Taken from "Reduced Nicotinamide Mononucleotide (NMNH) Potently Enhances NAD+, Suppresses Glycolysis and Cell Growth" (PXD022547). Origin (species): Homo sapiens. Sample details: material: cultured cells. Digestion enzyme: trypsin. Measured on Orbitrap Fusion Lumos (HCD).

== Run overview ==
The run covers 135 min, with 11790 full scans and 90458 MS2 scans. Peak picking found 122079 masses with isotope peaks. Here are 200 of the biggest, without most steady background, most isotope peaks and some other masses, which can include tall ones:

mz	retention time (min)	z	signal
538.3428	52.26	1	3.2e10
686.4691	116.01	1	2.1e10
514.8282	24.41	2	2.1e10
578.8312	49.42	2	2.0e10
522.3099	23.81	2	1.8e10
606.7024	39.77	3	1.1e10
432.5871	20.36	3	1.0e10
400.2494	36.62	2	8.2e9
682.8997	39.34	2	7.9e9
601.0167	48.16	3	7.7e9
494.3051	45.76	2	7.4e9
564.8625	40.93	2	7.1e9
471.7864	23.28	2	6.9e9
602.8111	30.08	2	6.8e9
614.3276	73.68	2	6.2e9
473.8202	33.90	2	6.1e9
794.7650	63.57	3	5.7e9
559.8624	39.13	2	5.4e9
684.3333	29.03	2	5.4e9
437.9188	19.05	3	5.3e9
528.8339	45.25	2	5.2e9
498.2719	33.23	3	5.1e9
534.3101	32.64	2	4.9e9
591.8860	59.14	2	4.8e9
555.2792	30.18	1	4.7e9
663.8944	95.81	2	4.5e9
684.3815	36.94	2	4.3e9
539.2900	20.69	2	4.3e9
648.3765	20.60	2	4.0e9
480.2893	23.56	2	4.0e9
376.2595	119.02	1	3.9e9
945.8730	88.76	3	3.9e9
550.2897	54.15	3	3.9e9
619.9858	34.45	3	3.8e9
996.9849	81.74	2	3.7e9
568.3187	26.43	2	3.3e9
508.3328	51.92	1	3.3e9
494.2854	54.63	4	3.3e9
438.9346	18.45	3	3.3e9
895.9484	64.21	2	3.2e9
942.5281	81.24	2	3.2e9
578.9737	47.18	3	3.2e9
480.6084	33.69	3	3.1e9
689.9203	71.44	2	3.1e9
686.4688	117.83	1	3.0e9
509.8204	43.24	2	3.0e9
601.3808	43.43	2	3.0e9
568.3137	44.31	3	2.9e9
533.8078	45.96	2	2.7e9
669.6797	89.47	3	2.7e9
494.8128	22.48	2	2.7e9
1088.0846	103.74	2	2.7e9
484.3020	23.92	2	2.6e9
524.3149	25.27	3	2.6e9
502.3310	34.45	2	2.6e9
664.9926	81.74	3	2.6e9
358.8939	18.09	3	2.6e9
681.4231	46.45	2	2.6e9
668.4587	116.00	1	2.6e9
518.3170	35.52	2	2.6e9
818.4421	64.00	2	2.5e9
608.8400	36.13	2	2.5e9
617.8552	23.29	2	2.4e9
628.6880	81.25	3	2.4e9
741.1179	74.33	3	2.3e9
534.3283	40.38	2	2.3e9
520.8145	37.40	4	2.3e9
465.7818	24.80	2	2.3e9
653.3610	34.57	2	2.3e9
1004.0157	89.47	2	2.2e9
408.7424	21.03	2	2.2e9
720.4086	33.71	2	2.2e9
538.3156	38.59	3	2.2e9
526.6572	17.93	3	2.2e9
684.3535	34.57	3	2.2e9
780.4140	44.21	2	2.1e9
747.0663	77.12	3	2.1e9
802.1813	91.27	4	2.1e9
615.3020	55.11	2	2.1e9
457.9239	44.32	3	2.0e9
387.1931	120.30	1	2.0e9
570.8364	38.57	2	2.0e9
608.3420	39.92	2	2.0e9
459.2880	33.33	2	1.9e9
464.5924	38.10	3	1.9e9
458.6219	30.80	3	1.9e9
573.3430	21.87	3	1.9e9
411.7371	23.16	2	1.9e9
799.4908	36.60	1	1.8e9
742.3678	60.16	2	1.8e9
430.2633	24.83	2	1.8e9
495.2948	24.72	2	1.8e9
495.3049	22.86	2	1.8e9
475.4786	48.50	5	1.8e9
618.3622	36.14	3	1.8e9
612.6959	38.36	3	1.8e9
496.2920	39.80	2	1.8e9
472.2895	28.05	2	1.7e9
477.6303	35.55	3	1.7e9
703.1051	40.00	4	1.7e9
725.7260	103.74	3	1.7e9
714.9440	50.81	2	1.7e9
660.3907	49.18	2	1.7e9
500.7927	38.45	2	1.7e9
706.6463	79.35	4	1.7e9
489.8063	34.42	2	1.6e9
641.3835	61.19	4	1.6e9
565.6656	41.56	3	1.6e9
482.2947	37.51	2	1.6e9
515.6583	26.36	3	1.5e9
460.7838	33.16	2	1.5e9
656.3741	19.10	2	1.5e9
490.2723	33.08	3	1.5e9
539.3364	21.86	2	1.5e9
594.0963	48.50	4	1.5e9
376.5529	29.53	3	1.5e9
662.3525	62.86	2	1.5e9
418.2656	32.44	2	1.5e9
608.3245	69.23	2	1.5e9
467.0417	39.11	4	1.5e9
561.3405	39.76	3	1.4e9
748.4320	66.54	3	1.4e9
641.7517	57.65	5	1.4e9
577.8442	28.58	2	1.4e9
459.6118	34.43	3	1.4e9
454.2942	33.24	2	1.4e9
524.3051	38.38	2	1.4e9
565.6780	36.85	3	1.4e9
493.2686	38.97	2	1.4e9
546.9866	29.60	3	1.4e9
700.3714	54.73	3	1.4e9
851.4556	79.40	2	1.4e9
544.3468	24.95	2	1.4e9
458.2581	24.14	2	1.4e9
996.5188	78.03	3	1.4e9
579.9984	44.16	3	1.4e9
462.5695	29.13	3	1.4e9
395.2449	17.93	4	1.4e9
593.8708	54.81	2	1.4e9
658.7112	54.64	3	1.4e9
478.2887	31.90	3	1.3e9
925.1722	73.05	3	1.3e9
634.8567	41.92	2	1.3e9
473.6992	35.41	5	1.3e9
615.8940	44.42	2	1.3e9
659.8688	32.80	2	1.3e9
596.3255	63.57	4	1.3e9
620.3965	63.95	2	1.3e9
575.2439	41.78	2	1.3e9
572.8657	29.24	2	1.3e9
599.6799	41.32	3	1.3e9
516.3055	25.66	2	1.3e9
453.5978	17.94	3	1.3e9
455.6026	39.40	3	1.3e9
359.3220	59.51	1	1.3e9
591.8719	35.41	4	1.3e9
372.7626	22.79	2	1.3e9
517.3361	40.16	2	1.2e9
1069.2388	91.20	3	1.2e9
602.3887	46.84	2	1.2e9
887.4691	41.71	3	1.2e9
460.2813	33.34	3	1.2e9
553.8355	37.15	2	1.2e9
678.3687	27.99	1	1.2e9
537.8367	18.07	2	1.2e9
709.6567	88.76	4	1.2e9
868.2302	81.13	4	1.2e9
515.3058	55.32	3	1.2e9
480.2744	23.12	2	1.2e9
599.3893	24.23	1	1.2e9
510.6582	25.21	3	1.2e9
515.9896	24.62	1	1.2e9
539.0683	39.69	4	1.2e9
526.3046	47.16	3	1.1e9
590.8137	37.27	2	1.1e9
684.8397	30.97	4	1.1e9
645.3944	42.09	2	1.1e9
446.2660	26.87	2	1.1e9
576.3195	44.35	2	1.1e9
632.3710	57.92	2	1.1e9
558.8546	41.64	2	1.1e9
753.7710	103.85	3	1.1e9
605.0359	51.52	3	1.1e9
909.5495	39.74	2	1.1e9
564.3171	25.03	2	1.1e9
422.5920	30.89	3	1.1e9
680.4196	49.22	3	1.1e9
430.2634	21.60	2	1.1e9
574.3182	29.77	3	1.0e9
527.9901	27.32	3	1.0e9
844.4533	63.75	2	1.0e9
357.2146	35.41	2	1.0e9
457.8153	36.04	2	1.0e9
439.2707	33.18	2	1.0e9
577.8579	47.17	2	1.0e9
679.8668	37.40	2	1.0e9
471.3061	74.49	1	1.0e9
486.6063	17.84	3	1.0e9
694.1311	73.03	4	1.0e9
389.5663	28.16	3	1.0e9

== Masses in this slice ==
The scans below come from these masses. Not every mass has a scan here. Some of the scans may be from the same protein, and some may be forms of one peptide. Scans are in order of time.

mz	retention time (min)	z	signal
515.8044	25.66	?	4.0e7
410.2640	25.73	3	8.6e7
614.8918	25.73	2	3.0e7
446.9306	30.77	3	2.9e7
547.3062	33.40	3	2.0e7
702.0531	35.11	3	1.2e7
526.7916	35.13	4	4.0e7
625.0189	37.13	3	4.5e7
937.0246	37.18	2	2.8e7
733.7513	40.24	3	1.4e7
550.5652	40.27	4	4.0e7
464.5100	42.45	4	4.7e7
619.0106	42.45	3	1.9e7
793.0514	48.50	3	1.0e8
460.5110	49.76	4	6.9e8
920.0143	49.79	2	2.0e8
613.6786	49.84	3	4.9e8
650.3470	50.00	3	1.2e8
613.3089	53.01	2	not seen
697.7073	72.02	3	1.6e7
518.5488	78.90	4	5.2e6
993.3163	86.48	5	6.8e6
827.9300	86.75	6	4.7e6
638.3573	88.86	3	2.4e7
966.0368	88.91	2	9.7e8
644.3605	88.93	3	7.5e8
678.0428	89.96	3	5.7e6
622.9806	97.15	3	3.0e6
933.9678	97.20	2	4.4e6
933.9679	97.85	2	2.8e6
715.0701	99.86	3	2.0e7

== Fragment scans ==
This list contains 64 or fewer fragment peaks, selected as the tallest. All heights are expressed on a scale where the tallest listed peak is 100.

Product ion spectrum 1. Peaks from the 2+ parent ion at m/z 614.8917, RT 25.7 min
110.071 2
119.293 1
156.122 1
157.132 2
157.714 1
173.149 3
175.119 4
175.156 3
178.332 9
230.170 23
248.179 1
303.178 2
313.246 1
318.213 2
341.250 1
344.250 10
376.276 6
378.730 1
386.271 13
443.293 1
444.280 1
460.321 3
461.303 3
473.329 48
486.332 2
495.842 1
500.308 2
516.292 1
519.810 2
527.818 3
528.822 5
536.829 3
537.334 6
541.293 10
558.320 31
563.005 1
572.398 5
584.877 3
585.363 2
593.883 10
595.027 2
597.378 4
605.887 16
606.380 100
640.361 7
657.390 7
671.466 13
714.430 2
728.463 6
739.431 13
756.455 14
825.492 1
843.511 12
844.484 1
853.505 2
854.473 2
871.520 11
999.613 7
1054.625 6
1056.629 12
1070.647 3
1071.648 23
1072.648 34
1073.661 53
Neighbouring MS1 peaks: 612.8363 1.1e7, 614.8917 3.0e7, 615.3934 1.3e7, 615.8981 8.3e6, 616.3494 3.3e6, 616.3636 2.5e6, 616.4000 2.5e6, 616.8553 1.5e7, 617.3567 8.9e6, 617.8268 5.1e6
Likeliest peptide: (+229.16)-RGDVVPK(+229.16), 99%
Source protein: Tubulin alpha-1B chain (TUBA1B, P68363) (or a close relative)
Interpreted peaks: 606.38 [precursor-NH3++], 473.33 [y2], 558.32 [b3], 230.17 [intact tag], 605.89 [precursor-H2O++], 756.46 [b5], 671.47 [y4], 386.27 [b1], 739.43 [b5-NH3], 843.51 [y6], 541.29 [b3-NH3], 657.39 [b4], 640.36 [b4-NH3], 376.28 [y1], 728.46 [a5], 572.40 [y3], 853.51 [b6], 443.29 [b2], 378.73 [b5++]

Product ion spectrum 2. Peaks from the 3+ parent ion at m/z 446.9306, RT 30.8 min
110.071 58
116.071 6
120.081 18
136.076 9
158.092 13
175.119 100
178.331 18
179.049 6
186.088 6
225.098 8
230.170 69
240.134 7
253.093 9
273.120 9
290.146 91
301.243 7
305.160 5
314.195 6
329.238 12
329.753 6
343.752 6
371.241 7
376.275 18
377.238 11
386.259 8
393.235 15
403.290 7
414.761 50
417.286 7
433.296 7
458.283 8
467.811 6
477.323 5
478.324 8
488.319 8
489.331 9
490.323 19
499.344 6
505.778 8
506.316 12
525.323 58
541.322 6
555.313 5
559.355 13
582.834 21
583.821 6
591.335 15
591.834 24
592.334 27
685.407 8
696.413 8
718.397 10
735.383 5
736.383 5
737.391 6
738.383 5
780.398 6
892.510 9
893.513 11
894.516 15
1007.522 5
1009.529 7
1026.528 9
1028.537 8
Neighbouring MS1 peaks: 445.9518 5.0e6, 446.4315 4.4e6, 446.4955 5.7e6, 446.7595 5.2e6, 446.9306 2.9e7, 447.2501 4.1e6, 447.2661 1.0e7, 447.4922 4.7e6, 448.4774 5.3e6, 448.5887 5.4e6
Likeliest peptide: (+229.16)-VK(+229.16)FTDDR, 99%
Source protein: Putative RNA-binding protein Luc7-like 1 (LUC7L, Q9NQ29)
Interpreted peaks: 175.12 [y1], 290.15 [y2], 230.17 [intact tag], 525.32 [b5++], 582.83 [b6++], 120.08 [F immonium], 158.09 [y1-NH3], 329.24 [b1], 273.12 [y2-NH3], 505.78 [y6++], 417.29 [b3++], 301.24 [a1], 343.75 [b2++], 467.81 [b4++]

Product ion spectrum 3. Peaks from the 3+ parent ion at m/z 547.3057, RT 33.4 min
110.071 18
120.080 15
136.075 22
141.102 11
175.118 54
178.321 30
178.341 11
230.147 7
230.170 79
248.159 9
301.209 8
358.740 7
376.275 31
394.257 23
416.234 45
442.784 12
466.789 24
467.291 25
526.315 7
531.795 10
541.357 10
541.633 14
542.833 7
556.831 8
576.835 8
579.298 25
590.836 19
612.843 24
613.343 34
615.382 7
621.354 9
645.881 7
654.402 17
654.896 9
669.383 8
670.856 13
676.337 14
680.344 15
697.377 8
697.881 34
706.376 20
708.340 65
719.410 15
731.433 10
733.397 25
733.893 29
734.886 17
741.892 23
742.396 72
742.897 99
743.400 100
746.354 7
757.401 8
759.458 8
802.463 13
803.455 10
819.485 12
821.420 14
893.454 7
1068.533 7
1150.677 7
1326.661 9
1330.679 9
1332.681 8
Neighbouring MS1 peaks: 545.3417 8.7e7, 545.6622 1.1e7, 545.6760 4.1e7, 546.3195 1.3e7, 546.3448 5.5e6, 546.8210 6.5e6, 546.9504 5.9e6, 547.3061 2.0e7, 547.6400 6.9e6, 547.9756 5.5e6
Likeliest peptide: (+229.16)-ADYEIASK(+229.16)ER, 99%
Source protein: Putative RNA-binding protein Luc7-like 1 (LUC7L, Q9NQ29)
Interpreted peaks: 230.17 [intact tag], 708.34 [b4], 175.12 [y1], 416.23 [b2], 613.34 [y8++ isotope], 733.89 [b9++ isotope], 579.30 [b3], 733.40 [b9++], 467.29 [y6++ isotope], 612.84 [y8++], 466.79 [y6++], 136.08 [Y immonium], 680.34 [a4], 541.63 [precursor-NH3+++], 821.42 [b5], 802.46 [y5-NH3], 819.49 [y5], 731.43 [y4-NH3], 301.21 [b1]

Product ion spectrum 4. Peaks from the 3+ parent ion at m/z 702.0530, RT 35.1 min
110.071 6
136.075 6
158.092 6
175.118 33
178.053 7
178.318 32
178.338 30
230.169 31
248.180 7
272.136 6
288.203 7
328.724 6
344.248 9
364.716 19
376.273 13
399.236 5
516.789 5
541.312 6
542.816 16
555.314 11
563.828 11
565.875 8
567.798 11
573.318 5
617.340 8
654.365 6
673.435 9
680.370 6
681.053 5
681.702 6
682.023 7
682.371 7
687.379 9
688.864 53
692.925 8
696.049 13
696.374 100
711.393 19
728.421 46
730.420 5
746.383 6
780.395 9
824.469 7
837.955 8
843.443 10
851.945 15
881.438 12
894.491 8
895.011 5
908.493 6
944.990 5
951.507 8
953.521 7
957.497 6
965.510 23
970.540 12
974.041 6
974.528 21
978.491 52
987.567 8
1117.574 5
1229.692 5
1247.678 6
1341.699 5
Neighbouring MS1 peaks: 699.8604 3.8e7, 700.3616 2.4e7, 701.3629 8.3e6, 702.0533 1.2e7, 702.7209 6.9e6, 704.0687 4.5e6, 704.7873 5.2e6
Likeliest peptide: (+229.16)-RNLDIERPTYTNLNR, 99%
Source protein: Tubulin alpha-1B chain (TUBA1B, P68363) (or a close relative)
Interpreted peaks: 696.37 [precursor-NH3+++], 688.86 [y11++], 978.49 [y8], 728.42 [b4], 175.12 [y1], 230.17 [intact tag], 965.51 [b14++], 364.72 [b4++], 711.39 [b4-NH3], 851.95 [b12++], 696.05 [precursor-H2O+++], 970.54 [b6], 881.44 [y7], 567.80 [y9++], 555.31 [b7-NH3++], 563.83 [b7++], 843.44 [b12-NH3++], 780.40 [y6], 617.34 [y5], 824.47 [b5-NH3], 953.52 [b6-NH3], 746.38 [y12++], 654.37 [b9-NH3++], 136.08 [Y immonium], 158.09 [y1-NH3], 908.49 [b13++], 272.14 [y2-NH3], 1117.57 [y9-NH3]

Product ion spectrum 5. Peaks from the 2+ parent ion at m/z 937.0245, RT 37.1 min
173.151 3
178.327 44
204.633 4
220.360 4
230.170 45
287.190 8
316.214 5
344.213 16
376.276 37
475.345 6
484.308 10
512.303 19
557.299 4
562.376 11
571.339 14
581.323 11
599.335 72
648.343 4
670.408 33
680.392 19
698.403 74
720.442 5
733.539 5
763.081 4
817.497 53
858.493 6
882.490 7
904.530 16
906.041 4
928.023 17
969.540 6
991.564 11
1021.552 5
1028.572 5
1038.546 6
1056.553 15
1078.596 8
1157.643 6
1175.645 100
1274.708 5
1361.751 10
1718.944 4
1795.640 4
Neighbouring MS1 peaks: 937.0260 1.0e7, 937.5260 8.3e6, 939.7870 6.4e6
Likeliest peptide: (+229.16)-GGPASVPSSSPGTSVK(+229.16), 99%
Source protein: Cytoplasmic dynein 1 light intermediate chain 2 (DYNC1LI2, O43237)
Interpreted peaks: 1175.65 [y10], 698.40 [b6], 599.34 [b5], 817.50 [y6], 230.17 [intact tag], 376.28 [y1], 670.41 [a6], 512.30 [b4], 680.39 [b6-H2O], 928.02 [precursor-H2O++], 344.21 [b2], 904.53 [y7], 1056.55 [b10], 571.34 [a5], 562.38 [y3], 991.56 [y8], 581.32 [b5-H2O], 484.31 [a4], 1361.75 [y12], 1078.60 [y9], 287.19 [b1], 882.49 [b8], 475.35 [y2], 1157.64 [y10-H2O], 1038.55 [b10-H2O], 720.44 [y5], 1274.71 [y11]

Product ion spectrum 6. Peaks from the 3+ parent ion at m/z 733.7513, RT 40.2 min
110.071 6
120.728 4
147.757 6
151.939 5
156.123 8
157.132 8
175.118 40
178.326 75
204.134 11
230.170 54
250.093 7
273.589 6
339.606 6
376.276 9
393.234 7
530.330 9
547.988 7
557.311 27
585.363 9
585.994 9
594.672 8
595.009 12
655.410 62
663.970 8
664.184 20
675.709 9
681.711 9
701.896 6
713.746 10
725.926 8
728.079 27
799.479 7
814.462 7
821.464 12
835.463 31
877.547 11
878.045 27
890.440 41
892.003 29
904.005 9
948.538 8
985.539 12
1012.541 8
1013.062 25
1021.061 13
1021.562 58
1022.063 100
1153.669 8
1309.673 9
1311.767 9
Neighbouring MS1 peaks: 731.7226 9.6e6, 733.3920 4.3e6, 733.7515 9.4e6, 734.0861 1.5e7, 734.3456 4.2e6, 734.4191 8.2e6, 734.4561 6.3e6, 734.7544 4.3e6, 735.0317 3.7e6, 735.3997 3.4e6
Likeliest peptide: (+229.16)-YSK(+229.16)K(+229.16)DAC(+57.02)ELIER, 99%
Source protein: Translation machinery-associated protein 16 (TMA16, Q96EY4)
Interpreted peaks: 655.41 [b5++], 230.17 [intact tag], 890.44 [y7], 175.12 [y1], 835.46 [b8++], 892.00 [b9++], 728.08 [precursor-NH3+++], 1013.06 [b11++], 904.01 [y11++], 530.33 [y4], 948.54 [b10++], 393.23 [b1]

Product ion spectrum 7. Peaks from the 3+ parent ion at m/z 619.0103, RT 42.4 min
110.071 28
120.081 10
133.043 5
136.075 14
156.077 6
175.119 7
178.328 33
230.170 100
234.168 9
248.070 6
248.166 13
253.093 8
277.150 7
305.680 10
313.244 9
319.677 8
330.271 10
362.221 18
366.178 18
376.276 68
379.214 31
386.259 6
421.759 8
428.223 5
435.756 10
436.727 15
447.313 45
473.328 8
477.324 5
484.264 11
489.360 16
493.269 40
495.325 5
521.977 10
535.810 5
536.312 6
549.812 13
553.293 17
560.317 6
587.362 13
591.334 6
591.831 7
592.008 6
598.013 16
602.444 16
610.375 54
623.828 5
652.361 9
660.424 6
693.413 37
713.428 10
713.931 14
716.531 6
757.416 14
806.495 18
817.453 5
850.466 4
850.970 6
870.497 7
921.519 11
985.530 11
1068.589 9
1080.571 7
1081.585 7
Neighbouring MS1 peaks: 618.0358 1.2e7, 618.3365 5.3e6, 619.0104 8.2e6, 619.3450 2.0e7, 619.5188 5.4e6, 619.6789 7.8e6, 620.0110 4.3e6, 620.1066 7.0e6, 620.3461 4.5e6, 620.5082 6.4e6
Likeliest peptide: LDHK(+229.16)FDLM(+15.99)YAK(+229.16), 99%
Source protein: Tubulin alpha-1B chain (TUBA1B, P68363) (or a close relative)
Interpreted peaks: 230.17 [intact tag], 376.28 [y1], 610.38 [y3], 447.31 [y2], 493.27 [b6++], 693.41 [y4-CH4SO], 379.21 [y4++], 110.07 [H immonium], 806.50 [y5-CH4SO], 362.22 [b4++], 366.18 [b3], 757.42 [y4], 136.08 [Y immonium], 549.81 [b7++], 985.53 [b6], 484.26 [b6-H2O++], 921.52 [y6-CH4SO], 120.08 [F immonium], 435.76 [b5++], 1068.59 [y7-CH4SO], 253.09 [int(DH)], 1081.59 [b7-NH3], 870.50 [b5], 495.33 [int(HK(+229.16))]

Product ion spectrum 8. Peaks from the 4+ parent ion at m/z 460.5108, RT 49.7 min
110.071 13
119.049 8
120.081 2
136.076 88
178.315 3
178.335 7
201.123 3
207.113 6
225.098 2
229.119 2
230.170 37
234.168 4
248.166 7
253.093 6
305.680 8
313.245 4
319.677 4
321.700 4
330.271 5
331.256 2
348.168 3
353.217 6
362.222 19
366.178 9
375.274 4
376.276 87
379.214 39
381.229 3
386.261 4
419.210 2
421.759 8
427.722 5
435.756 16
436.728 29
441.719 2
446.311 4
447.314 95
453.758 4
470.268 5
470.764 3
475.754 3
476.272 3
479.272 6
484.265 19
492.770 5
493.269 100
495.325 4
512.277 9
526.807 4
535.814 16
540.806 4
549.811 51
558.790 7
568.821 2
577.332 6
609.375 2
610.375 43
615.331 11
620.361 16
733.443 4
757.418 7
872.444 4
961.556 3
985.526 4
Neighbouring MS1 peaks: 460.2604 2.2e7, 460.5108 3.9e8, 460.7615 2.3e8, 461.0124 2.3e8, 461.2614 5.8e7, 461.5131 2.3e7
Compared with scan 7, the neutral mass is about 15.99 Da lighter. Shared peaks include scan 7's b4++, b5++, b6, b6++, b7++, y1, y2 and y3.
Likeliest peptide: LDHK(+229.16)FDLMYAK(+229.16), 99%
Source protein: Tubulin alpha-1B chain (TUBA1B, P68363) (or a close relative)
Interpreted peaks: 493.27 [b6++], 447.31 [y2], 136.08 [Y immonium], 376.28 [y1], 549.81 [b7++], 610.38 [y3], 230.17 [intact tag], 484.27 [b6-H2O++], 362.22 [b4++], 620.36 [int(K(+229.16)FD)], 435.76 [b5++], 110.07 [H immonium], 615.33 [b8++], 366.18 [b3], 757.42 [int(DHK(+229.16)F)], 253.09 [int(DH)], 353.22 [b4-H2O++], 540.81 [b7-H2O++], 985.53 [b6], 495.33 [int(HK(+229.16))], 733.44 [int(K(+229.16)FDL)], 348.17 [b3-H2O], 201.12 [a2], 225.10 [int(DH-CO)], 229.12 [b2], 120.08 [F immonium]

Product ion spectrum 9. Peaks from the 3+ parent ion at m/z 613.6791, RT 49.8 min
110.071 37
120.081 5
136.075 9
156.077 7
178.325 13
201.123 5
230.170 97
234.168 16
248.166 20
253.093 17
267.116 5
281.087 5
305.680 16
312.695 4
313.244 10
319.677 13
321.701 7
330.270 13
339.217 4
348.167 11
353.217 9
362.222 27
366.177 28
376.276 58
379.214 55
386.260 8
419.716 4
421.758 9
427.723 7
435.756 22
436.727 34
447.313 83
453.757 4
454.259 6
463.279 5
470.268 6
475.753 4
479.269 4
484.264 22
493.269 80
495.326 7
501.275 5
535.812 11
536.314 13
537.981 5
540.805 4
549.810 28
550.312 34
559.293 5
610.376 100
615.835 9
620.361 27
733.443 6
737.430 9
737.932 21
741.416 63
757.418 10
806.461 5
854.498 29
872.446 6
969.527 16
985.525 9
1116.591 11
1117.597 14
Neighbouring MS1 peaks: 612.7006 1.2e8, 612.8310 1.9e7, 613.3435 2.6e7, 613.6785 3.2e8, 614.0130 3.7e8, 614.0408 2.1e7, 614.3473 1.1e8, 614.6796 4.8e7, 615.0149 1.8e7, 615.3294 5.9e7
The same neutral mass as scan 8, at another charge and at about the same time. The peaks in common include that scan's b4++, b5++, b6, b6++, b7++, y1, y2 and y3.
Likeliest peptide: LDHK(+229.16)FDLMYAK(+229.16), 99%
Source protein: Tubulin alpha-1B chain (TUBA1B, P68363) (or a close relative)
Interpreted peaks: 610.38 [y3], 230.17 [intact tag], 447.31 [y2], 493.27 [b6++], 741.42 [y4], 376.28 [y1], 110.07 [H immonium], 550.31 [b7++ isotope], 854.50 [y5], 549.81 [b7++], 366.18 [b3], 362.22 [b4++], 620.36 [int(K(+229.16)FD)], 484.26 [b6-H2O++], 435.76 [b5++], 253.09 [int(DH)], 969.53 [y6], 1117.60 [y7 isotope], 348.17 [b3-H2O], 1116.59 [y7], 757.42 [int(DHK(+229.16)F)], 136.08 [Y immonium], 737.43 [y8++], 353.22 [b4-H2O++], 985.53 [b6], 495.33 [int(HK(+229.16))], 733.44 [int(K(+229.16)FDL)], 201.12 [a2], 120.08 [F immonium], 540.81 [b7-H2O++]

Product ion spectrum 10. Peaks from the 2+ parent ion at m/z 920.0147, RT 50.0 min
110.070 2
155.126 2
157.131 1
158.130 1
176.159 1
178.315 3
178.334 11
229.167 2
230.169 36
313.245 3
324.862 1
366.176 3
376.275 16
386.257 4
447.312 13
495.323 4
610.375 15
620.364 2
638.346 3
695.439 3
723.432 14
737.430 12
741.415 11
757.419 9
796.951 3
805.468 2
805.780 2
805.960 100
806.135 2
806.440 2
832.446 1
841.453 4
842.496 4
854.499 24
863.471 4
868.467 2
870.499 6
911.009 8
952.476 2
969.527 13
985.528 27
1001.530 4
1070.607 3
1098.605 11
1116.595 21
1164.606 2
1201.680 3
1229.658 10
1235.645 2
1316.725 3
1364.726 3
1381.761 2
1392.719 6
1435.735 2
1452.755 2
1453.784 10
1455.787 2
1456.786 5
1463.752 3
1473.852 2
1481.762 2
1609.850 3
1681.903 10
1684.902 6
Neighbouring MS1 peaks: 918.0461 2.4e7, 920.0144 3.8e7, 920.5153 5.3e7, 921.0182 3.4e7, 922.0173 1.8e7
Same neutral mass as scan 9, at another charge and at about the same time. Shared peaks include that scan's y1, y2, y3, y4, y5, y6, y7 and y8++.
Likeliest peptide: LDHK(+229.16)FDLMYAK(+229.16), 99%
Source protein: Tubulin alpha-1B chain (TUBA1B, P68363) (or a close relative)
Interpreted peaks: 805.96 [y9++], 230.17 [intact tag], 985.53 [b6], 854.50 [y5], 1116.60 [y7], 376.28 [y1], 610.38 [y3], 723.43 [b4], 447.31 [y2], 969.53 [y6], 737.43 [y8++], 1098.61 [b7], 741.42 [y4], 1229.66 [b8], 757.42 [int(DHK(+229.16)F)], 911.01 [precursor-H2O++], 1392.72 [b9], 870.50 [b5], 495.32 [int(HK(+229.16))], 863.47 [y10++], 695.44 [a4], 1463.75 [b10], 796.95 [y9-H2O++], 1364.73 [a9], 366.18 [b3], 1473.85 [y8], 110.07 [H immonium], 620.36 [int(K(+229.16)FD)]

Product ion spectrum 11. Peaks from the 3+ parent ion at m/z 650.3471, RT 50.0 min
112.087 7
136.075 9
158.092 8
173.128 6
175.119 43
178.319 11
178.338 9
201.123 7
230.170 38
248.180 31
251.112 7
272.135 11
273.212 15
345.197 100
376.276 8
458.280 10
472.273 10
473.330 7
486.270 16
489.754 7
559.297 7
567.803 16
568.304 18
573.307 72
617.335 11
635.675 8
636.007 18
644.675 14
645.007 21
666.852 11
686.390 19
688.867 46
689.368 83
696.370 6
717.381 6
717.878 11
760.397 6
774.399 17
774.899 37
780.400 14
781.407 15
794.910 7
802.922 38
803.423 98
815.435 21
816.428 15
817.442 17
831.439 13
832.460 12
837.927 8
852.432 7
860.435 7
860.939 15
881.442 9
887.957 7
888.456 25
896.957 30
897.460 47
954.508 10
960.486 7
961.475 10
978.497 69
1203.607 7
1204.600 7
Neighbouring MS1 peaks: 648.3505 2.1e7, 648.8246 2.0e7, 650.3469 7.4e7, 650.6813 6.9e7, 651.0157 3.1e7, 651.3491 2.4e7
Against scan 4, the neutral mass is about 155.12 Da lighter. The peaks in common include scan 4's y1, y5, y6, y7, y8, y9++ and y11++. Shifted by that mass, divided by the ion's charge: scan 4's b4 to 573.31 (b3 here), b6 to 815.44 (b5 here), b7++ to 486.27 (b6++ here), b12++ to 774.40 (b11++ here), b14++ to 887.96 (b13++ here).
Likeliest peptide: (+229.16)-N(+0.98)LDIERPTYTNLNR, 99%
Source protein: Tubulin alpha-1B chain (TUBA1B, P68363) (or a close relative)
Interpreted peaks: 345.20 [b1], 573.31 [b3], 978.50 [y8], 688.87 [y11++], 175.12 [y1], 802.92 [y13++], 230.17 [intact tag], 645.01 [precursor-NH3+++ isotope], 815.44 [b5], 686.39 [b4], 568.30 [y9++ isotope], 774.40 [b11++], 486.27 [b6++], 567.80 [y9++], 644.68 [precursor-NH3+++], 780.40 [y6], 666.85 [b9++], 617.34 [y5], 272.14 [y2-NH3], 961.48 [y8-NH3], 458.28 [b2], 954.51 [b6-NH3], 881.44 [y7], 136.08 [Y immonium], 158.09 [y1-NH3], 489.75 [y8++], 112.09 [R-NH3 immonium], 887.96 [b13++], 960.49 [y8-H2O], 717.38 [b10++]

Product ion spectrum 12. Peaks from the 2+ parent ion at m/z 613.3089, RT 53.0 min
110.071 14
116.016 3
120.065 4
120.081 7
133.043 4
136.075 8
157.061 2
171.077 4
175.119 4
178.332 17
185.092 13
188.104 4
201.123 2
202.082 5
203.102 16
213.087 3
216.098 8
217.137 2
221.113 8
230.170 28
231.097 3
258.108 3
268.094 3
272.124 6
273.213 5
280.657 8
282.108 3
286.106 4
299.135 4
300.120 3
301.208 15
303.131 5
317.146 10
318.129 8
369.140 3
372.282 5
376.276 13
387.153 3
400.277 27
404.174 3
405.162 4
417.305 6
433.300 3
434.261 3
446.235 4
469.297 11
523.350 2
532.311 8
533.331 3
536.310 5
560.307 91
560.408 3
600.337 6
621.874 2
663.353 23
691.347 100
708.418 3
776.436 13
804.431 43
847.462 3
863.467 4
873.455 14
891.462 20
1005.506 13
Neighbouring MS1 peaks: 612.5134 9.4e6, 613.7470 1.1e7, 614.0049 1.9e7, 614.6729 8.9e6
Likeliest peptide: (+229.16)-AVC(+57.02)MLSNTT, 99%
Source protein: Tubulin alpha-1B chain (TUBA1B, P68363) (or a close relative)
Interpreted peaks: 691.35 [b4], 560.31 [b3], 804.43 [b5], 230.17 [intact tag], 400.28 [b2], 663.35 [a4], 891.46 [b6], 203.10 [y2-H2O], 301.21 [b1], 873.46 [b6-H2O], 776.44 [a5], 1005.51 [b7], 317.15 [y3-H2O], 318.13 [y3-NH3], 216.10 [int(NT)], 532.31 [a3], 221.11 [y2], 372.28 [a2], 273.21 [a1], 303.13 [int(SNT)], 202.08 [int(SN)], 863.47 [a6], 133.04 [C(cam) immonium], 405.16 [y4-NH3], 120.07 [y1], 188.10 [int(NT-CO)], 404.17 [y4-H2O], 201.12 [int(LS)]

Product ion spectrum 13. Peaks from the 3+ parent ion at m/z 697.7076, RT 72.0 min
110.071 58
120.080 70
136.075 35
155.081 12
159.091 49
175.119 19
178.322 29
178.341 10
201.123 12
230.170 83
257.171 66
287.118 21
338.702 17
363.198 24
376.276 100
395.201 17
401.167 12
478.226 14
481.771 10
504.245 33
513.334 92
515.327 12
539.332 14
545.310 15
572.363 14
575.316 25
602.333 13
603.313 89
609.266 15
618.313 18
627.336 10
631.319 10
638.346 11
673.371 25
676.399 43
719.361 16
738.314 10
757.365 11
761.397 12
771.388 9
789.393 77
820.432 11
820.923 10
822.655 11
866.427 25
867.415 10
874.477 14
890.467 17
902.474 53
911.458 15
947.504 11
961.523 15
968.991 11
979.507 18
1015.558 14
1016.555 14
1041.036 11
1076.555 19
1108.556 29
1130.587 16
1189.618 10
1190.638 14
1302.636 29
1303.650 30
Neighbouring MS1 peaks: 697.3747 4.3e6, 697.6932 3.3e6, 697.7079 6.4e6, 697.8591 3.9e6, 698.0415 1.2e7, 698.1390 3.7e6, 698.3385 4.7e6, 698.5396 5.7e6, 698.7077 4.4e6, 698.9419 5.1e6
Likeliest peptide: (+229.16)-C(+57.02)NVWILDGDLYHK(+229.16), 99%
Source protein: Cytoplasmic dynein 1 light intermediate chain 2 (DYNC1LI2, O43237) (or a close relative)
Interpreted peaks: 376.28 [y1], 513.33 [y2], 603.31 [b3], 230.17 [intact tag], 789.39 [b4], 257.17 [y2++], 110.07 [H immonium], 902.47 [b5], 159.09 [W immonium], 676.40 [y3], 136.08 [Y immonium], 504.25 [b2], 1303.65 [b9 isotope], 1302.64 [b9], 575.32 [a3], 1076.56 [y7], 338.70 [y3++], 1130.59 [b7], 961.52 [y6], 1016.56 [b6 isotope], 1015.56 [b6], 874.48 [a5], 761.40 [a4], 401.17 [int(LDGD)], 771.39 [b4-H2O]

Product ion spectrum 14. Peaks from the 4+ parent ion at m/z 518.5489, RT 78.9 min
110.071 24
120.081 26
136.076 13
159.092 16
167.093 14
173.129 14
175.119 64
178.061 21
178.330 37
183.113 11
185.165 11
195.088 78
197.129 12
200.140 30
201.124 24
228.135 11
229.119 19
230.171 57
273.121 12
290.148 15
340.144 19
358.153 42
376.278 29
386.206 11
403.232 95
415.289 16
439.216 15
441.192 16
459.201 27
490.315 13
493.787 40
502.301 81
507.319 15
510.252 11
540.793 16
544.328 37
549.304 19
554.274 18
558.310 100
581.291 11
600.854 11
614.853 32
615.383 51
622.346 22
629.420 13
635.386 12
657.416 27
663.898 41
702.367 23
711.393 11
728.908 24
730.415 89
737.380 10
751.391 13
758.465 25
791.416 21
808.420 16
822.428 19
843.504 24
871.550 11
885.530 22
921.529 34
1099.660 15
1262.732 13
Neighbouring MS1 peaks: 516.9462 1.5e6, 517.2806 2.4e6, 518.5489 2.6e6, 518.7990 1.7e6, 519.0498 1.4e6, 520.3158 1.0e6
Likeliest peptide: GHYTIGK(+229.16)EIIDLVLDR, 99%
Source protein: Tubulin alpha-1B chain (TUBA1B, P68363) (or a close relative)
Interpreted peaks: 558.31 [b8++], 403.23 [y3], 730.42 [y6], 502.30 [y4], 195.09 [b2], 175.12 [y1], 230.17 [intact tag], 615.38 [y5], 358.15 [b3], 493.79 [b7++], 544.33 [int(GK(+229.16)E)], 614.85 [b9++], 657.42 [int(IGK(+229.16)E)], 459.20 [b4], 843.50 [y7], 110.07 [H immonium], 201.12 [int(ID-CO)], 728.91 [b11++], 340.14 [b3-H2O], 549.30 [b8-H2O++], 229.12 [int(ID)], 554.27 [b5-H2O], 415.29 [int(GK(+229.16))], 441.19 [b4-H2O], 290.15 [y2], 167.09 [a2], 629.42 [int(TIGK(+229.16))], 136.08 [Y immonium], 273.12 [y2-NH3], 386.21 [y3-NH3]

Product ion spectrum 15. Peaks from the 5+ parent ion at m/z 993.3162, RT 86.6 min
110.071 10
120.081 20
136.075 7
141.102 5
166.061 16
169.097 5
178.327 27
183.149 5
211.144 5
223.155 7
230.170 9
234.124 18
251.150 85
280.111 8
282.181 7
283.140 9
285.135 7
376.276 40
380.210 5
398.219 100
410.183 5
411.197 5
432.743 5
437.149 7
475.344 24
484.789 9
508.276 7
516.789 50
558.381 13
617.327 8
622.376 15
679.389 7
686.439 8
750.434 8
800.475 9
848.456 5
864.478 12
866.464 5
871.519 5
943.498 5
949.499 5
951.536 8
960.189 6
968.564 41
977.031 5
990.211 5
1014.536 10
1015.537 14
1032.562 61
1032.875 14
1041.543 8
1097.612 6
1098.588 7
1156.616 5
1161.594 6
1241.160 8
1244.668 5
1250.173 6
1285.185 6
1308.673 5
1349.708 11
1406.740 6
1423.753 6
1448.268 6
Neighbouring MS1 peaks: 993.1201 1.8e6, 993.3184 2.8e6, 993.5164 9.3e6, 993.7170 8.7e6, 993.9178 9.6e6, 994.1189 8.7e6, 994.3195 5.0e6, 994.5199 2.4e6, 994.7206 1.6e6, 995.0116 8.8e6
Likeliest peptide: IHFPLATYAPVISAEK(+229.16)AYHEQLSVAEITNAC(+57.02)FEPANQM(+15.99)VK(+229.16), 90%
Source protein: Tubulin alpha-1B chain (TUBA1B, P68363) (or a close relative)
Interpreted peaks: 398.22 [b3], 251.15 [b2], 1032.56 [y7], 516.79 [y7++], 968.56 [y7-CH4SO], 376.28 [y1], 475.34 [y2], 120.08 [F immonium], 622.38 [y3], 1015.54 [y7-NH3], 558.38 [y3-CH4SO], 864.48 [y5], 1014.54 [b9], 110.07 [H immonium], 484.79 [y7-CH4SO++], 230.17 [intact tag], 283.14 [int(PAN)], 800.48 [y5-CH4SO], 617.33 [int(PLATYA)], 750.43 [y4], 686.44 [y4-CH4SO], 437.15 [int(C(+57.02)FE)], 223.16 [a2], 508.28 [y7-NH3++], 285.14 [int(HF)], 679.39 [b6], 282.18 [int(PLA)], 136.08 [Y immonium], 1161.59 [y8], 1448.27 [b24++], 1097.61 [y8-CH4SO], 380.21 [b3-H2O], 183.15 [int(PL-CO)], 211.14 [int(PL)], 141.10 [int(AP-CO)], 169.10 [int(AP)], 871.52 [y6-CH4SO], 1308.67 [y9], 432.74 [y5++], 943.50 [b8], 411.20 [int(PANQ)]

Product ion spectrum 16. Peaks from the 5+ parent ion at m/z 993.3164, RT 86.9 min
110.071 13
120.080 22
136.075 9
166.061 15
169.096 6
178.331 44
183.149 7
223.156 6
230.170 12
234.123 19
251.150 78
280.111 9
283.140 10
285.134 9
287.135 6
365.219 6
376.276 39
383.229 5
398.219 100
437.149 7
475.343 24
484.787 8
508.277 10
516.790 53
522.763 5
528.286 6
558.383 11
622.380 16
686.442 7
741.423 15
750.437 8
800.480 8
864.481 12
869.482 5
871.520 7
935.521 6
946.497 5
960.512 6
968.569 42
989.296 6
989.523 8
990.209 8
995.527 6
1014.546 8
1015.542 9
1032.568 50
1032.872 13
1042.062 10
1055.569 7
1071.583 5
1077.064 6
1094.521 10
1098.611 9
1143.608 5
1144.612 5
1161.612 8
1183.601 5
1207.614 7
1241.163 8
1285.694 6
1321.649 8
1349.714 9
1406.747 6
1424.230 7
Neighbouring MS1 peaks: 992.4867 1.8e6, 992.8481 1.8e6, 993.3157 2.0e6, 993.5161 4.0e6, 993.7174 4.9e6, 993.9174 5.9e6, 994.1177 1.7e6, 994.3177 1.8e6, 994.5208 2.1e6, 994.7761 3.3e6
Same precursor as scan 15 and at about the same time. Shared peaks include scan 15's y1, y2, y3, y4, y5, y7, y7++ and y8.
Likeliest peptide: IHFPLATYAPVISAEK(+229.16)AYHEQLSVAEITNAC(+57.02)FEPANQM(+15.99)VK(+229.16), 90%
Source protein: Tubulin alpha-1B chain (TUBA1B, P68363) (or a close relative)
Interpreted peaks: 398.22 [b3], 251.15 [b2], 516.79 [y7++], 1032.57 [y7], 968.57 [y7-CH4SO], 376.28 [y1], 475.34 [y2], 120.08 [F immonium], 622.38 [y3], 110.07 [H immonium], 230.17 [intact tag], 864.48 [y5], 558.38 [y3-CH4SO], 508.28 [y7-NH3++], 283.14 [int(PAN)], 1015.54 [y7-NH3], 136.08 [Y immonium], 285.13 [int(HF)], 484.79 [y7-CH4SO++], 800.48 [y5-CH4SO], 1014.55 [b9], 750.44 [y4], 1161.61 [y8], 437.15 [int(C(+57.02)FE)], 871.52 [y6-CH4SO], 686.44 [y4-CH4SO], 223.16 [a2], 935.52 [y6], 287.14 [int(TNA)], 169.10 [int(AP)], 383.23 [int(PLAT)], 1144.61 [y8-H2O isotope], 1143.61 [y8-H2O]

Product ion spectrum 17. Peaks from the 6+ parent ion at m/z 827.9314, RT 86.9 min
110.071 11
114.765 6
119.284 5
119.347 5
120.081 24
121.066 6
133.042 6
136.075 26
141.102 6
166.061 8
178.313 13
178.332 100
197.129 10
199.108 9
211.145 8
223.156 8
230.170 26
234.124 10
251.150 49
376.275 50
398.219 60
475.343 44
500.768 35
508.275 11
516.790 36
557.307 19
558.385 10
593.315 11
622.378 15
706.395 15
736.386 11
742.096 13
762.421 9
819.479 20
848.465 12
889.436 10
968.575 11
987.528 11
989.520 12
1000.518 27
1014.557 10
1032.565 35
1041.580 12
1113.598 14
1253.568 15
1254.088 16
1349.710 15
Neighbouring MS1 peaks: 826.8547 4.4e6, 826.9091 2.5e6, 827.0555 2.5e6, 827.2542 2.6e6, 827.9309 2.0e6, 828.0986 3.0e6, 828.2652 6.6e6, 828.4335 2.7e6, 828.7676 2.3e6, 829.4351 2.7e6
Same neutral mass as scan 15, in a different charge state and at about the same time. Shared peaks include scan 15's b2, b3, b9, y1, y2, y3, y7 and y7++.
Likeliest peptide: IHFPLATYAPVISAEK(+229.16)AYHEQLSVAEITNAC(+57.02)FEPANQM(+15.99)VK(+229.16), 55%; another sequence or form, 45%
Source protein: Tubulin alpha-1B chain (TUBA1B, P68363) (or a close relative), if the peptide is right
Interpreted peaks: 398.22 [b3], 376.28 [y1], 251.15 [b2], 475.34 [y2], 516.79 [y7++], 1032.57 [y7], 136.08 [Y immonium], 230.17 [intact tag], 120.08 [F immonium], 622.38 [y3], 989.52 [b25+++], 508.28 [y7-NH3++], 110.07 [H immonium], 968.58 [y7-CH4SO], 1014.56 [b9], 197.13 [int(PV)], 558.39 [y3-CH4SO], 762.42 [b7-H2O], 223.16 [a2], 211.15 [int(PL)], 133.04 [C(cam) immonium]

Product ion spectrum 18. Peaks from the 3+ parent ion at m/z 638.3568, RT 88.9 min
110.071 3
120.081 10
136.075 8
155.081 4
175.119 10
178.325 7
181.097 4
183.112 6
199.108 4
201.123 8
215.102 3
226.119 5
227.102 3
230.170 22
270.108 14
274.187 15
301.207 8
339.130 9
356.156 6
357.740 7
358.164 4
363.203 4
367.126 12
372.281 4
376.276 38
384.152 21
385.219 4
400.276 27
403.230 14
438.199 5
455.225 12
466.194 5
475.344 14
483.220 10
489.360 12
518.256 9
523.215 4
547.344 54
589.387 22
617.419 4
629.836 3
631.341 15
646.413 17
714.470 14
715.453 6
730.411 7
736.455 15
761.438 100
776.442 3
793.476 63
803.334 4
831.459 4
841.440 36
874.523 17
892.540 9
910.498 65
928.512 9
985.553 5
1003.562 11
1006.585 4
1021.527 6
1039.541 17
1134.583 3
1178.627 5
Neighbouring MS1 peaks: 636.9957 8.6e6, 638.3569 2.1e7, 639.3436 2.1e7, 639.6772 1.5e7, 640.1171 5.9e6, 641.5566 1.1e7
Likeliest peptide: (+229.16)-AVFVDLEPT(-18.01)VIDEVR, 45%; (+229.16)-AVFVDLE(-18.01)PTVIDEVR, 35%; another sequence or form, 20%
These differ only in where the modification sits.
Source protein: Tubulin alpha-1B chain (TUBA1B, P68363) (or a close relative), if the peptide is right
Interpreted peaks (top candidate): 761.44 [b5], 910.50 [y8], 547.34 [b3], 400.28 [b2], 230.17 [intact tag], 874.52 [b6], 646.41 [b4], 1039.54 [y9], 631.34 [y5], 274.19 [y2], 403.23 [y3], 1003.56 [b7], 175.12 [y1], 120.08 [F immonium], 518.26 [y4], 301.21 [b1], 730.41 [y6], 183.11 [int(T(-18.01)V)], 1021.53 [y9-H2O], 985.55 [b7-H2O], 385.22 [y3-H2O], 199.11 [int(EP-CO)], 372.28 [a2], 181.10 [int(PT(-18.01))], 215.10 [int(VD)], 227.10 [int(EP)]

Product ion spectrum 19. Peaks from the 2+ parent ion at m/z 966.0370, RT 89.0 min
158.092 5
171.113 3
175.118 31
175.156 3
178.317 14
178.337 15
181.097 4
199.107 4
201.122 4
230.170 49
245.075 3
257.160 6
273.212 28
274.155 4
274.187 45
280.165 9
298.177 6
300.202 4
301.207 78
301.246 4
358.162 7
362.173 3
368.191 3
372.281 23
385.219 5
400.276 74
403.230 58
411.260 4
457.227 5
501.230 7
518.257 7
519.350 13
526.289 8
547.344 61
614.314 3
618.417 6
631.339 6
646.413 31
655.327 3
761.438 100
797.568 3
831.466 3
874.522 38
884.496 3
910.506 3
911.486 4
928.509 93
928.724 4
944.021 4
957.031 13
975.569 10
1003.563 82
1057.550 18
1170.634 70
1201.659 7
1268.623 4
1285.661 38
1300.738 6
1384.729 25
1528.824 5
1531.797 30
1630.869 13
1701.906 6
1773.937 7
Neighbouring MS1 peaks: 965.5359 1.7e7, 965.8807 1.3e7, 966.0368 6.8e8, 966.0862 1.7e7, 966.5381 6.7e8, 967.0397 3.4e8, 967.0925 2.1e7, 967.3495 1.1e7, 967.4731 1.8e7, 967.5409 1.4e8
Likeliest peptide: (+229.16)-AVFVDLEPTVIDEVR, 99%
Source protein: Tubulin alpha-1B chain (TUBA1B, P68363) (or a close relative)
Interpreted peaks: 761.44 [b5], 928.51 [y8], 1003.56 [b7], 301.21 [b1], 400.28 [b2], 1170.63 [y10], 547.34 [b3], 403.23 [y3], 230.17 [intact tag], 274.19 [y2], 874.52 [b6], 1285.66 [y11], 646.41 [b4], 175.12 [y1], 1531.80 [y13], 273.21 [a1], 1384.73 [y12], 372.28 [a2], 1057.55 [y9], 519.35 [a3], 957.03 [precursor-H2O++], 1630.87 [y14], 975.57 [a7], 280.17 [int(PTV-H2O)], 526.29 [int(PTVID)], 501.23 [y4-NH3], 1201.66 [b9], 358.16 [int(DLE)], 518.26 [y4], 631.34 [y5], 257.16 [y2-NH3], 298.18 [int(PTV)], 1300.74 [b10], 618.42 [a4], 385.22 [y3-H2O], 457.23 [int(VDLE)], 158.09 [y1-NH3], 911.49 [y8-NH3], 181.10 [int(PT-H2O)], 201.12 [int(TV)], 199.11 [int(PT)], 411.26 [int(PTVI)], 245.08 [int(DE)], 655.33 [int(PTVIDE)], 171.11 [int(PT-CO)], 614.31 [y5-NH3], 910.51 [y8-H2O], 362.17 [int(FVD)]

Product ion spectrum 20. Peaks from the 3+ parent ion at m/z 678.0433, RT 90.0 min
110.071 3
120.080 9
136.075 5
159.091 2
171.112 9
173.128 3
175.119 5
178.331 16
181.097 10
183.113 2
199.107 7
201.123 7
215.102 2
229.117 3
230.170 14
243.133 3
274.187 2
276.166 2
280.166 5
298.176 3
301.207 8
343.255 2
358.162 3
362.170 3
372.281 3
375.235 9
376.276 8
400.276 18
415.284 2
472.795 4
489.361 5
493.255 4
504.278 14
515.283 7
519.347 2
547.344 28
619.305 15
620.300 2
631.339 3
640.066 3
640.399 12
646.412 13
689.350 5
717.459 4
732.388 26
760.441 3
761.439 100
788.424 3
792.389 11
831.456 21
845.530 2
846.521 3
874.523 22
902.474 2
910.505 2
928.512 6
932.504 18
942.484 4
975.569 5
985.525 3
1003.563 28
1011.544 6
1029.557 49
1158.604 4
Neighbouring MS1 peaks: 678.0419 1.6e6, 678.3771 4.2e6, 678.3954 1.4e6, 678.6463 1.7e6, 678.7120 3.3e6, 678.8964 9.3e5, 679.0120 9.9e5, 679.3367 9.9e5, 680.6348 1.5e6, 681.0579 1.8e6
Relative to scan 19, the neutral mass is about 101.05 Da heavier. Recurring here: that scan's b1, b2, b3, b4, b5, b6 and b7. Moved by the same mass: scan 19's y1 to 276.17 (y2 here), y2 to 375.24 (y3 here), y3 to 504.28 (y4 here), y4 to 619.31 (y5 here), y5 to 732.39 (y6 here).
Likeliest peptide: (+229.16)-AVFVDLEPTVIDEVRT, 99%
Source protein: Tubulin alpha-1B chain (TUBA1B, P68363) (or a close relative)
Interpreted peaks: 761.44 [b5], 1029.56 [y9], 1003.56 [b7], 547.34 [b3], 732.39 [y6], 874.52 [b6], 831.46 [y7], 400.28 [b2], 932.50 [y8], 619.31 [y5], 504.28 [y4], 230.17 [intact tag], 646.41 [b4], 181.10 [int(PT-H2O)], 120.08 [F immonium], 375.24 [y3], 171.11 [int(PT-CO)], 301.21 [b1], 201.12 [int(TV)], 515.28 [y9++], 199.11 [int(PT)], 1011.54 [y9-H2O], 975.57 [a7], 280.17 [int(PTV-H2O)], 1158.60 [y10], 229.12 [int(DL)], 173.13 [int(TV-CO)], 298.18 [int(PTV)], 372.28 [a2], 243.13 [int(LE)], 358.16 [int(DLE)], 362.17 [int(FVD)], 276.17 [y2], 519.35 [a3], 183.11 [int(TV-H2O)], 215.10 [int(VD)]

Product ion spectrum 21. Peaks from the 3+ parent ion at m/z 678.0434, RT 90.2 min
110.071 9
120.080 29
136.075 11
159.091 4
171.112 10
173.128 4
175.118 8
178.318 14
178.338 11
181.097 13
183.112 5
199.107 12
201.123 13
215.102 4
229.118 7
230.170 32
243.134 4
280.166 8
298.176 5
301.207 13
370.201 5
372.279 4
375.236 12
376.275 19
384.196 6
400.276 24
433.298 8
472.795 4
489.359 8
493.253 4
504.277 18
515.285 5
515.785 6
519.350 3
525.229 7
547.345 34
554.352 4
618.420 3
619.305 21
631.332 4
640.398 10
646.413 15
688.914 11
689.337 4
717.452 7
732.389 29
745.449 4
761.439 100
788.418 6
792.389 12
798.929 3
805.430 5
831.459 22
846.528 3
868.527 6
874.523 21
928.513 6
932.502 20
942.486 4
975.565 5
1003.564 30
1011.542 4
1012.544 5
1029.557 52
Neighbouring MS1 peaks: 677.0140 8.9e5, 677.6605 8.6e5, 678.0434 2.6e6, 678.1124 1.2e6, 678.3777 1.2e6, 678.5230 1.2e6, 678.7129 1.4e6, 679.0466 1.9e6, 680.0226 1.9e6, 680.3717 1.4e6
Same precursor as scan 20 and at about the same time. Recurring here: that scan's y3, y4, y5, y6, y7, y8, y9 and y9++.
Likeliest peptide: (+229.16)-AVFVDLEPTVIDEVRT, 99%
Source protein: Tubulin alpha-1B chain (TUBA1B, P68363) (or a close relative)
Interpreted peaks: 761.44 [b5], 1029.56 [y9], 547.35 [b3], 230.17 [intact tag], 1003.56 [b7], 732.39 [y6], 120.08 [F immonium], 400.28 [b2], 831.46 [y7], 874.52 [b6], 619.31 [y5], 932.50 [y8], 504.28 [y4], 646.41 [b4], 301.21 [b1], 201.12 [int(TV)], 181.10 [int(PT-H2O)], 375.24 [y3], 199.11 [int(PT)], 171.11 [int(PT-CO)], 280.17 [int(PTV-H2O)], 229.12 [int(DL)], 515.79 [y9++ isotope], 975.57 [a7], 515.29 [y9++], 183.11 [int(TV-H2O)], 298.18 [int(PTV)], 215.10 [int(VD)], 372.28 [a2], 173.13 [int(TV-CO)], 1011.54 [y9-H2O], 243.13 [int(LE)], 846.53 [a6], 618.42 [a4], 519.35 [a3]

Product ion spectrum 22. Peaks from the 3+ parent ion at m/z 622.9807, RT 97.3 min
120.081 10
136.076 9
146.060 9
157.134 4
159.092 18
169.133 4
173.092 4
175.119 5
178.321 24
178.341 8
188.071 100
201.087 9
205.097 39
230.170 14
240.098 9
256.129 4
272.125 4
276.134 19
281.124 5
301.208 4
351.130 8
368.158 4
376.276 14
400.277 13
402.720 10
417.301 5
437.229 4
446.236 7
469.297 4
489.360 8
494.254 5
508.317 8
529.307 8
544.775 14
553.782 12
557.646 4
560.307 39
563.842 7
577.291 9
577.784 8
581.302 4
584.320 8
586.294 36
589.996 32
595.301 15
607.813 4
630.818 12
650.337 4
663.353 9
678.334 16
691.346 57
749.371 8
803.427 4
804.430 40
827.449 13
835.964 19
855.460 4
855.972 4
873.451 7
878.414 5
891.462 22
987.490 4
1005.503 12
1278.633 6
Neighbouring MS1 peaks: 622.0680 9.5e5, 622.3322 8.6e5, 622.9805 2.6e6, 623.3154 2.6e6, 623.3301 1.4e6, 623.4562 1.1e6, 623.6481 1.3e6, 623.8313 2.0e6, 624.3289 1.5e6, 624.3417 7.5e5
Compared with scan 12, the neutral mass is about 641.32 Da heavier. The peaks in common include that scan's b1, b2, b3, b4, b5, b6 and b7.
Likeliest peptide: (+229.16)-AVC(+57.02)MLSNTTAIAEAW, 99%
Source protein: Tubulin alpha-1B chain (TUBA1B, P68363) (or a close relative)
Interpreted peaks: 691.35 [b4], 804.43 [b5], 205.10 [y1], 560.31 [b3], 891.46 [b6], 276.13 [y2], 159.09 [W immonium], 230.17 [intact tag], 400.28 [b2], 1005.50 [b7], 663.35 [a4], 873.45 [b6-H2O], 1278.63 [b10], 272.13 [int(AEA)], 301.21 [b1], 987.49 [b7-H2O]

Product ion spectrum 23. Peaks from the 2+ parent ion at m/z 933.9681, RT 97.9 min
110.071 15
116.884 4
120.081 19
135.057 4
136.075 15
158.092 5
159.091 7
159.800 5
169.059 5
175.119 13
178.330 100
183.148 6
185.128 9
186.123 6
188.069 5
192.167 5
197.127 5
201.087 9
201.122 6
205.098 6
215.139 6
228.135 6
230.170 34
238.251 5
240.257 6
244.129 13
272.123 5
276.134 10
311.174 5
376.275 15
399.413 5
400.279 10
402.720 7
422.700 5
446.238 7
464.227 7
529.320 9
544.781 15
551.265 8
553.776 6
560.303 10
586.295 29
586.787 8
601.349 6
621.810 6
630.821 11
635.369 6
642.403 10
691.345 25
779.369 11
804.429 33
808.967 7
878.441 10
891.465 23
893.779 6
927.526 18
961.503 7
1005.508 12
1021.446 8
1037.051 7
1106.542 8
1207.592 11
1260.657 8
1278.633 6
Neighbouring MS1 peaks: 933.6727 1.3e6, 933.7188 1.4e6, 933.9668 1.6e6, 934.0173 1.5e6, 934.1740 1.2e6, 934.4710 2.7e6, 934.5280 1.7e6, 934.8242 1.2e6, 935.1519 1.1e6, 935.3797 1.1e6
The same neutral mass as scan 22, in a different charge state. Shared peaks include that scan's b3, b4, b5, b6, b7, b10, y1 and y2.
Likeliest peptide: (+229.16)-AVC(+57.02)MLSNTTAIAEAW, 99%
Source protein: Tubulin alpha-1B chain (TUBA1B, P68363) (or a close relative)
Interpreted peaks: 230.17 [intact tag], 804.43 [b5], 691.35 [b4], 891.47 [b6], 1005.51 [b7], 1207.59 [b9], 276.13 [y2], 560.30 [b3], 400.28 [b2], 1106.54 [b8], 159.09 [W immonium], 1278.63 [b10], 205.10 [y1], 272.12 [int(AEA)]

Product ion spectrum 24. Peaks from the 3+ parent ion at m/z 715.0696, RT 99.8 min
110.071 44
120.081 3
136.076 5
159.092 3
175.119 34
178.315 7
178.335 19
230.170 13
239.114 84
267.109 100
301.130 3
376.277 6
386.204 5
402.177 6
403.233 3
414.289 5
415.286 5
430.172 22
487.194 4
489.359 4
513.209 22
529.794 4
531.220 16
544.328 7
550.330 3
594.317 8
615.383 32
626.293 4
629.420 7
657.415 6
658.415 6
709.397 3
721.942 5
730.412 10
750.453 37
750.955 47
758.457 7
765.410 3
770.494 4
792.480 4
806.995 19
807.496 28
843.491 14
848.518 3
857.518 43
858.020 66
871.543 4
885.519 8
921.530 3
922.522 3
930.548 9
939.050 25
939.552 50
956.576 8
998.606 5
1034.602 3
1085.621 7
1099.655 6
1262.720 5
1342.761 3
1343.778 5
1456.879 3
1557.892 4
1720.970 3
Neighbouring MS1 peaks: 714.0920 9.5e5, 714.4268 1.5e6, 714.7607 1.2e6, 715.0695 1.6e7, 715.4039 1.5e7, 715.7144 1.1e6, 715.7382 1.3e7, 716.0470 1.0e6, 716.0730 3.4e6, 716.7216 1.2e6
Relative to scan 14, this peptide measures about 72.02 Da heavier. Recurring here: that scan's y1, y3, y5, y6 and y7. Moved by the same mass, divided by the ion's charge: scan 14's b7++ to 529.79, b8++ to 594.32.
Likeliest peptide: (+229.16)-GHYTIGK(+72.02)EIIDLVLDR, 70%; another sequence or form, 30%
Source protein: Tubulin alpha-1B chain (TUBA1B, P68363) (or a close relative), if the peptide is right
Interpreted peaks: 939.55 [y8-NH3], 110.07 [H immonium], 175.12 [y1], 615.38 [y5], 843.49 [y7], 230.17 [intact tag], 730.41 [y6], 956.58 [y8], 594.32 [b8++], 1085.62 [y9], 402.18 [int(HYT)], 386.20 [y3-NH3], 136.08 [Y immonium], 529.79 [b7++], 1342.76 [y11], 709.40 [precursor-NH3+++], 403.23 [y3]

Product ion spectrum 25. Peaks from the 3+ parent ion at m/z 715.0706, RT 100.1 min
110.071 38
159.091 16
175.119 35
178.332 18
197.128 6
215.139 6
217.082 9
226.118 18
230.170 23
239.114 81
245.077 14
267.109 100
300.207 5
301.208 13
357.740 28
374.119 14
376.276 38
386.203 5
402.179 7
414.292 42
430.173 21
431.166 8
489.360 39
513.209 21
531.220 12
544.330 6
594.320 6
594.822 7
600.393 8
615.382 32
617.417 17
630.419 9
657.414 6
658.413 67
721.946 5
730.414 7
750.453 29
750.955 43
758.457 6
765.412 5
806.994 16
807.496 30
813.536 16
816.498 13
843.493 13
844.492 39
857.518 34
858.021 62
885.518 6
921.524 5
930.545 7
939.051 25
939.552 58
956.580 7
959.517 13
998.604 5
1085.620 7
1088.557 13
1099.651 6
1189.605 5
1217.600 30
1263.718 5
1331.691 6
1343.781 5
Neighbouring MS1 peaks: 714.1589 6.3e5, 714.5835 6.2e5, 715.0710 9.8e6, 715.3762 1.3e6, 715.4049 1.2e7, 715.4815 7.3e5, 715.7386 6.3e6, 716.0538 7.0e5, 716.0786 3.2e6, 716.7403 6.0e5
Likeliest peptide: (+229.16)-GHYTIGK(+72.02)EIIDLVLDR, 35%; another sequence or form, 65%
Source protein: Tubulin alpha-1B chain (TUBA1B, P68363) (or a close relative), if the peptide is right
Interpreted peaks: 939.55 [y8-NH3], 110.07 [H immonium], 175.12 [y1], 615.38 [y5], 230.17 [intact tag], 843.49 [y7], 594.82 [b8++ isotope], 1085.62 [y9], 956.58 [y8], 730.41 [y6], 594.32 [b8++], 386.20 [y3-NH3]

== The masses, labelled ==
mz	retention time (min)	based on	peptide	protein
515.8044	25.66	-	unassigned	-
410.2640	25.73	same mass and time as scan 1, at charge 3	(+229.16)-RGDVVPK(+229.16)	TUBA1B (or a close relative)
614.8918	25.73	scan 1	(+229.16)-RGDVVPK(+229.16)	TUBA1B (or a close relative)
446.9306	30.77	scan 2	(+229.16)-VK(+229.16)FTDDR	LUC7L
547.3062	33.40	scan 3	(+229.16)-ADYEIASK(+229.16)ER	LUC7L
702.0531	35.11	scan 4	(+229.16)-RNLDIERPTYTNLNR	TUBA1B (or a close relative)
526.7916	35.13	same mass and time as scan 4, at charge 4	(+229.16)-RNLDIERPTYTNLNR	TUBA1B (or a close relative)
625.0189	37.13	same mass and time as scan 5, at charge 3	(+229.16)-GGPASVPSSSPGTSVK(+229.16)	DYNC1LI2
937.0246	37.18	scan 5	(+229.16)-GGPASVPSSSPGTSVK(+229.16)	DYNC1LI2
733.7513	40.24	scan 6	(+229.16)-YSK(+229.16)K(+229.16)DAC(+57.02)ELIER	TMA16
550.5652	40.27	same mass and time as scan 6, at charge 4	(+229.16)-YSK(+229.16)K(+229.16)DAC(+57.02)ELIER	TMA16
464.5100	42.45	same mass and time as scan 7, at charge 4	LDHK(+229.16)FDLM(+15.99)YAK(+229.16)	TUBA1B (or a close relative)
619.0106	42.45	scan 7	LDHK(+229.16)FDLM(+15.99)YAK(+229.16)	TUBA1B (or a close relative)
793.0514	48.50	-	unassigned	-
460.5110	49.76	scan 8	LDHK(+229.16)FDLMYAK(+229.16)	TUBA1B (or a close relative)
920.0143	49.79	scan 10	LDHK(+229.16)FDLMYAK(+229.16)	TUBA1B (or a close relative)
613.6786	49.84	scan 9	LDHK(+229.16)FDLMYAK(+229.16)	TUBA1B (or a close relative)
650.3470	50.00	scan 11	(+229.16)-N(+0.98)LDIERPTYTNLNR	TUBA1B (or a close relative)
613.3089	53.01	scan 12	(+229.16)-AVC(+57.02)MLSNTT	TUBA1B (or a close relative)
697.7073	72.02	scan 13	(+229.16)-C(+57.02)NVWILDGDLYHK(+229.16)	DYNC1LI2 (or a close relative)
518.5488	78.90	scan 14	GHYTIGK(+229.16)EIIDLVLDR	TUBA1B (or a close relative)
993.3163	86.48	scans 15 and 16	IHFPLATYAPVISAEK(+229.16)AYHEQLSVAEITNAC(+57.02)FEPANQM(+15.99)VK(+229.16)	TUBA1B (or a close relative)
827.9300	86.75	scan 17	IHFPLATYAPVISAEK(+229.16)AYHEQLSVAEITNAC(+57.02)FEPANQM(+15.99)VK(+229.16) (uncertain)	TUBA1B (or a close relative), if the peptide is right
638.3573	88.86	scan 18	(+229.16)-AVFVDLEPT(-18.01)VIDEVR (only a guess)	TUBA1B (or a close relative), if the peptide is right
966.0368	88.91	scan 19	(+229.16)-AVFVDLEPTVIDEVR	TUBA1B (or a close relative)
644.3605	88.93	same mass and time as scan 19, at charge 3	(+229.16)-AVFVDLEPTVIDEVR	TUBA1B (or a close relative)
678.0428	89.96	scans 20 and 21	(+229.16)-AVFVDLEPTVIDEVRT	TUBA1B (or a close relative)
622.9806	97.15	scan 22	(+229.16)-AVC(+57.02)MLSNTTAIAEAW	TUBA1B (or a close relative)
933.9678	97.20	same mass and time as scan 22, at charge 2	(+229.16)-AVC(+57.02)MLSNTTAIAEAW	TUBA1B (or a close relative)
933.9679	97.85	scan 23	(+229.16)-AVC(+57.02)MLSNTTAIAEAW	TUBA1B (or a close relative)
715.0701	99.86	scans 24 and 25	(+229.16)-GHYTIGK(+72.02)EIIDLVLDR (uncertain)	TUBA1B (or a close relative), if the peptide is right

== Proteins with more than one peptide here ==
- Scans 1, 4, 7, 8, 9, 10, 11, 12, 14, 15, 16, 19, 20, 21, 22 and 23: 10 peptides of Tubulin alpha-1B chain (TUBA1B, P68363). These scans cover residues 65-80, 106-121, 215-229, 265-304, 320-326, 374-388 and 391-401 of its 451 residues. Each could also come from a close relative. Scans 17, 18, 24 and 25 may belong here too.
- Scans 2 and 3: 2 peptides of Putative RNA-binding protein Luc7-like 1 (LUC7L, Q9NQ29). These scans cover residues 28-34 and 69-78 of its 371 residues.
- Scans 5 and 13: 2 peptides of Cytoplasmic dynein 1 light intermediate chain 2 (DYNC1LI2, O43237). These scans cover residues 104-116 and 398-413 of its 492 residues. 1 of the peptides could also come from a close relative.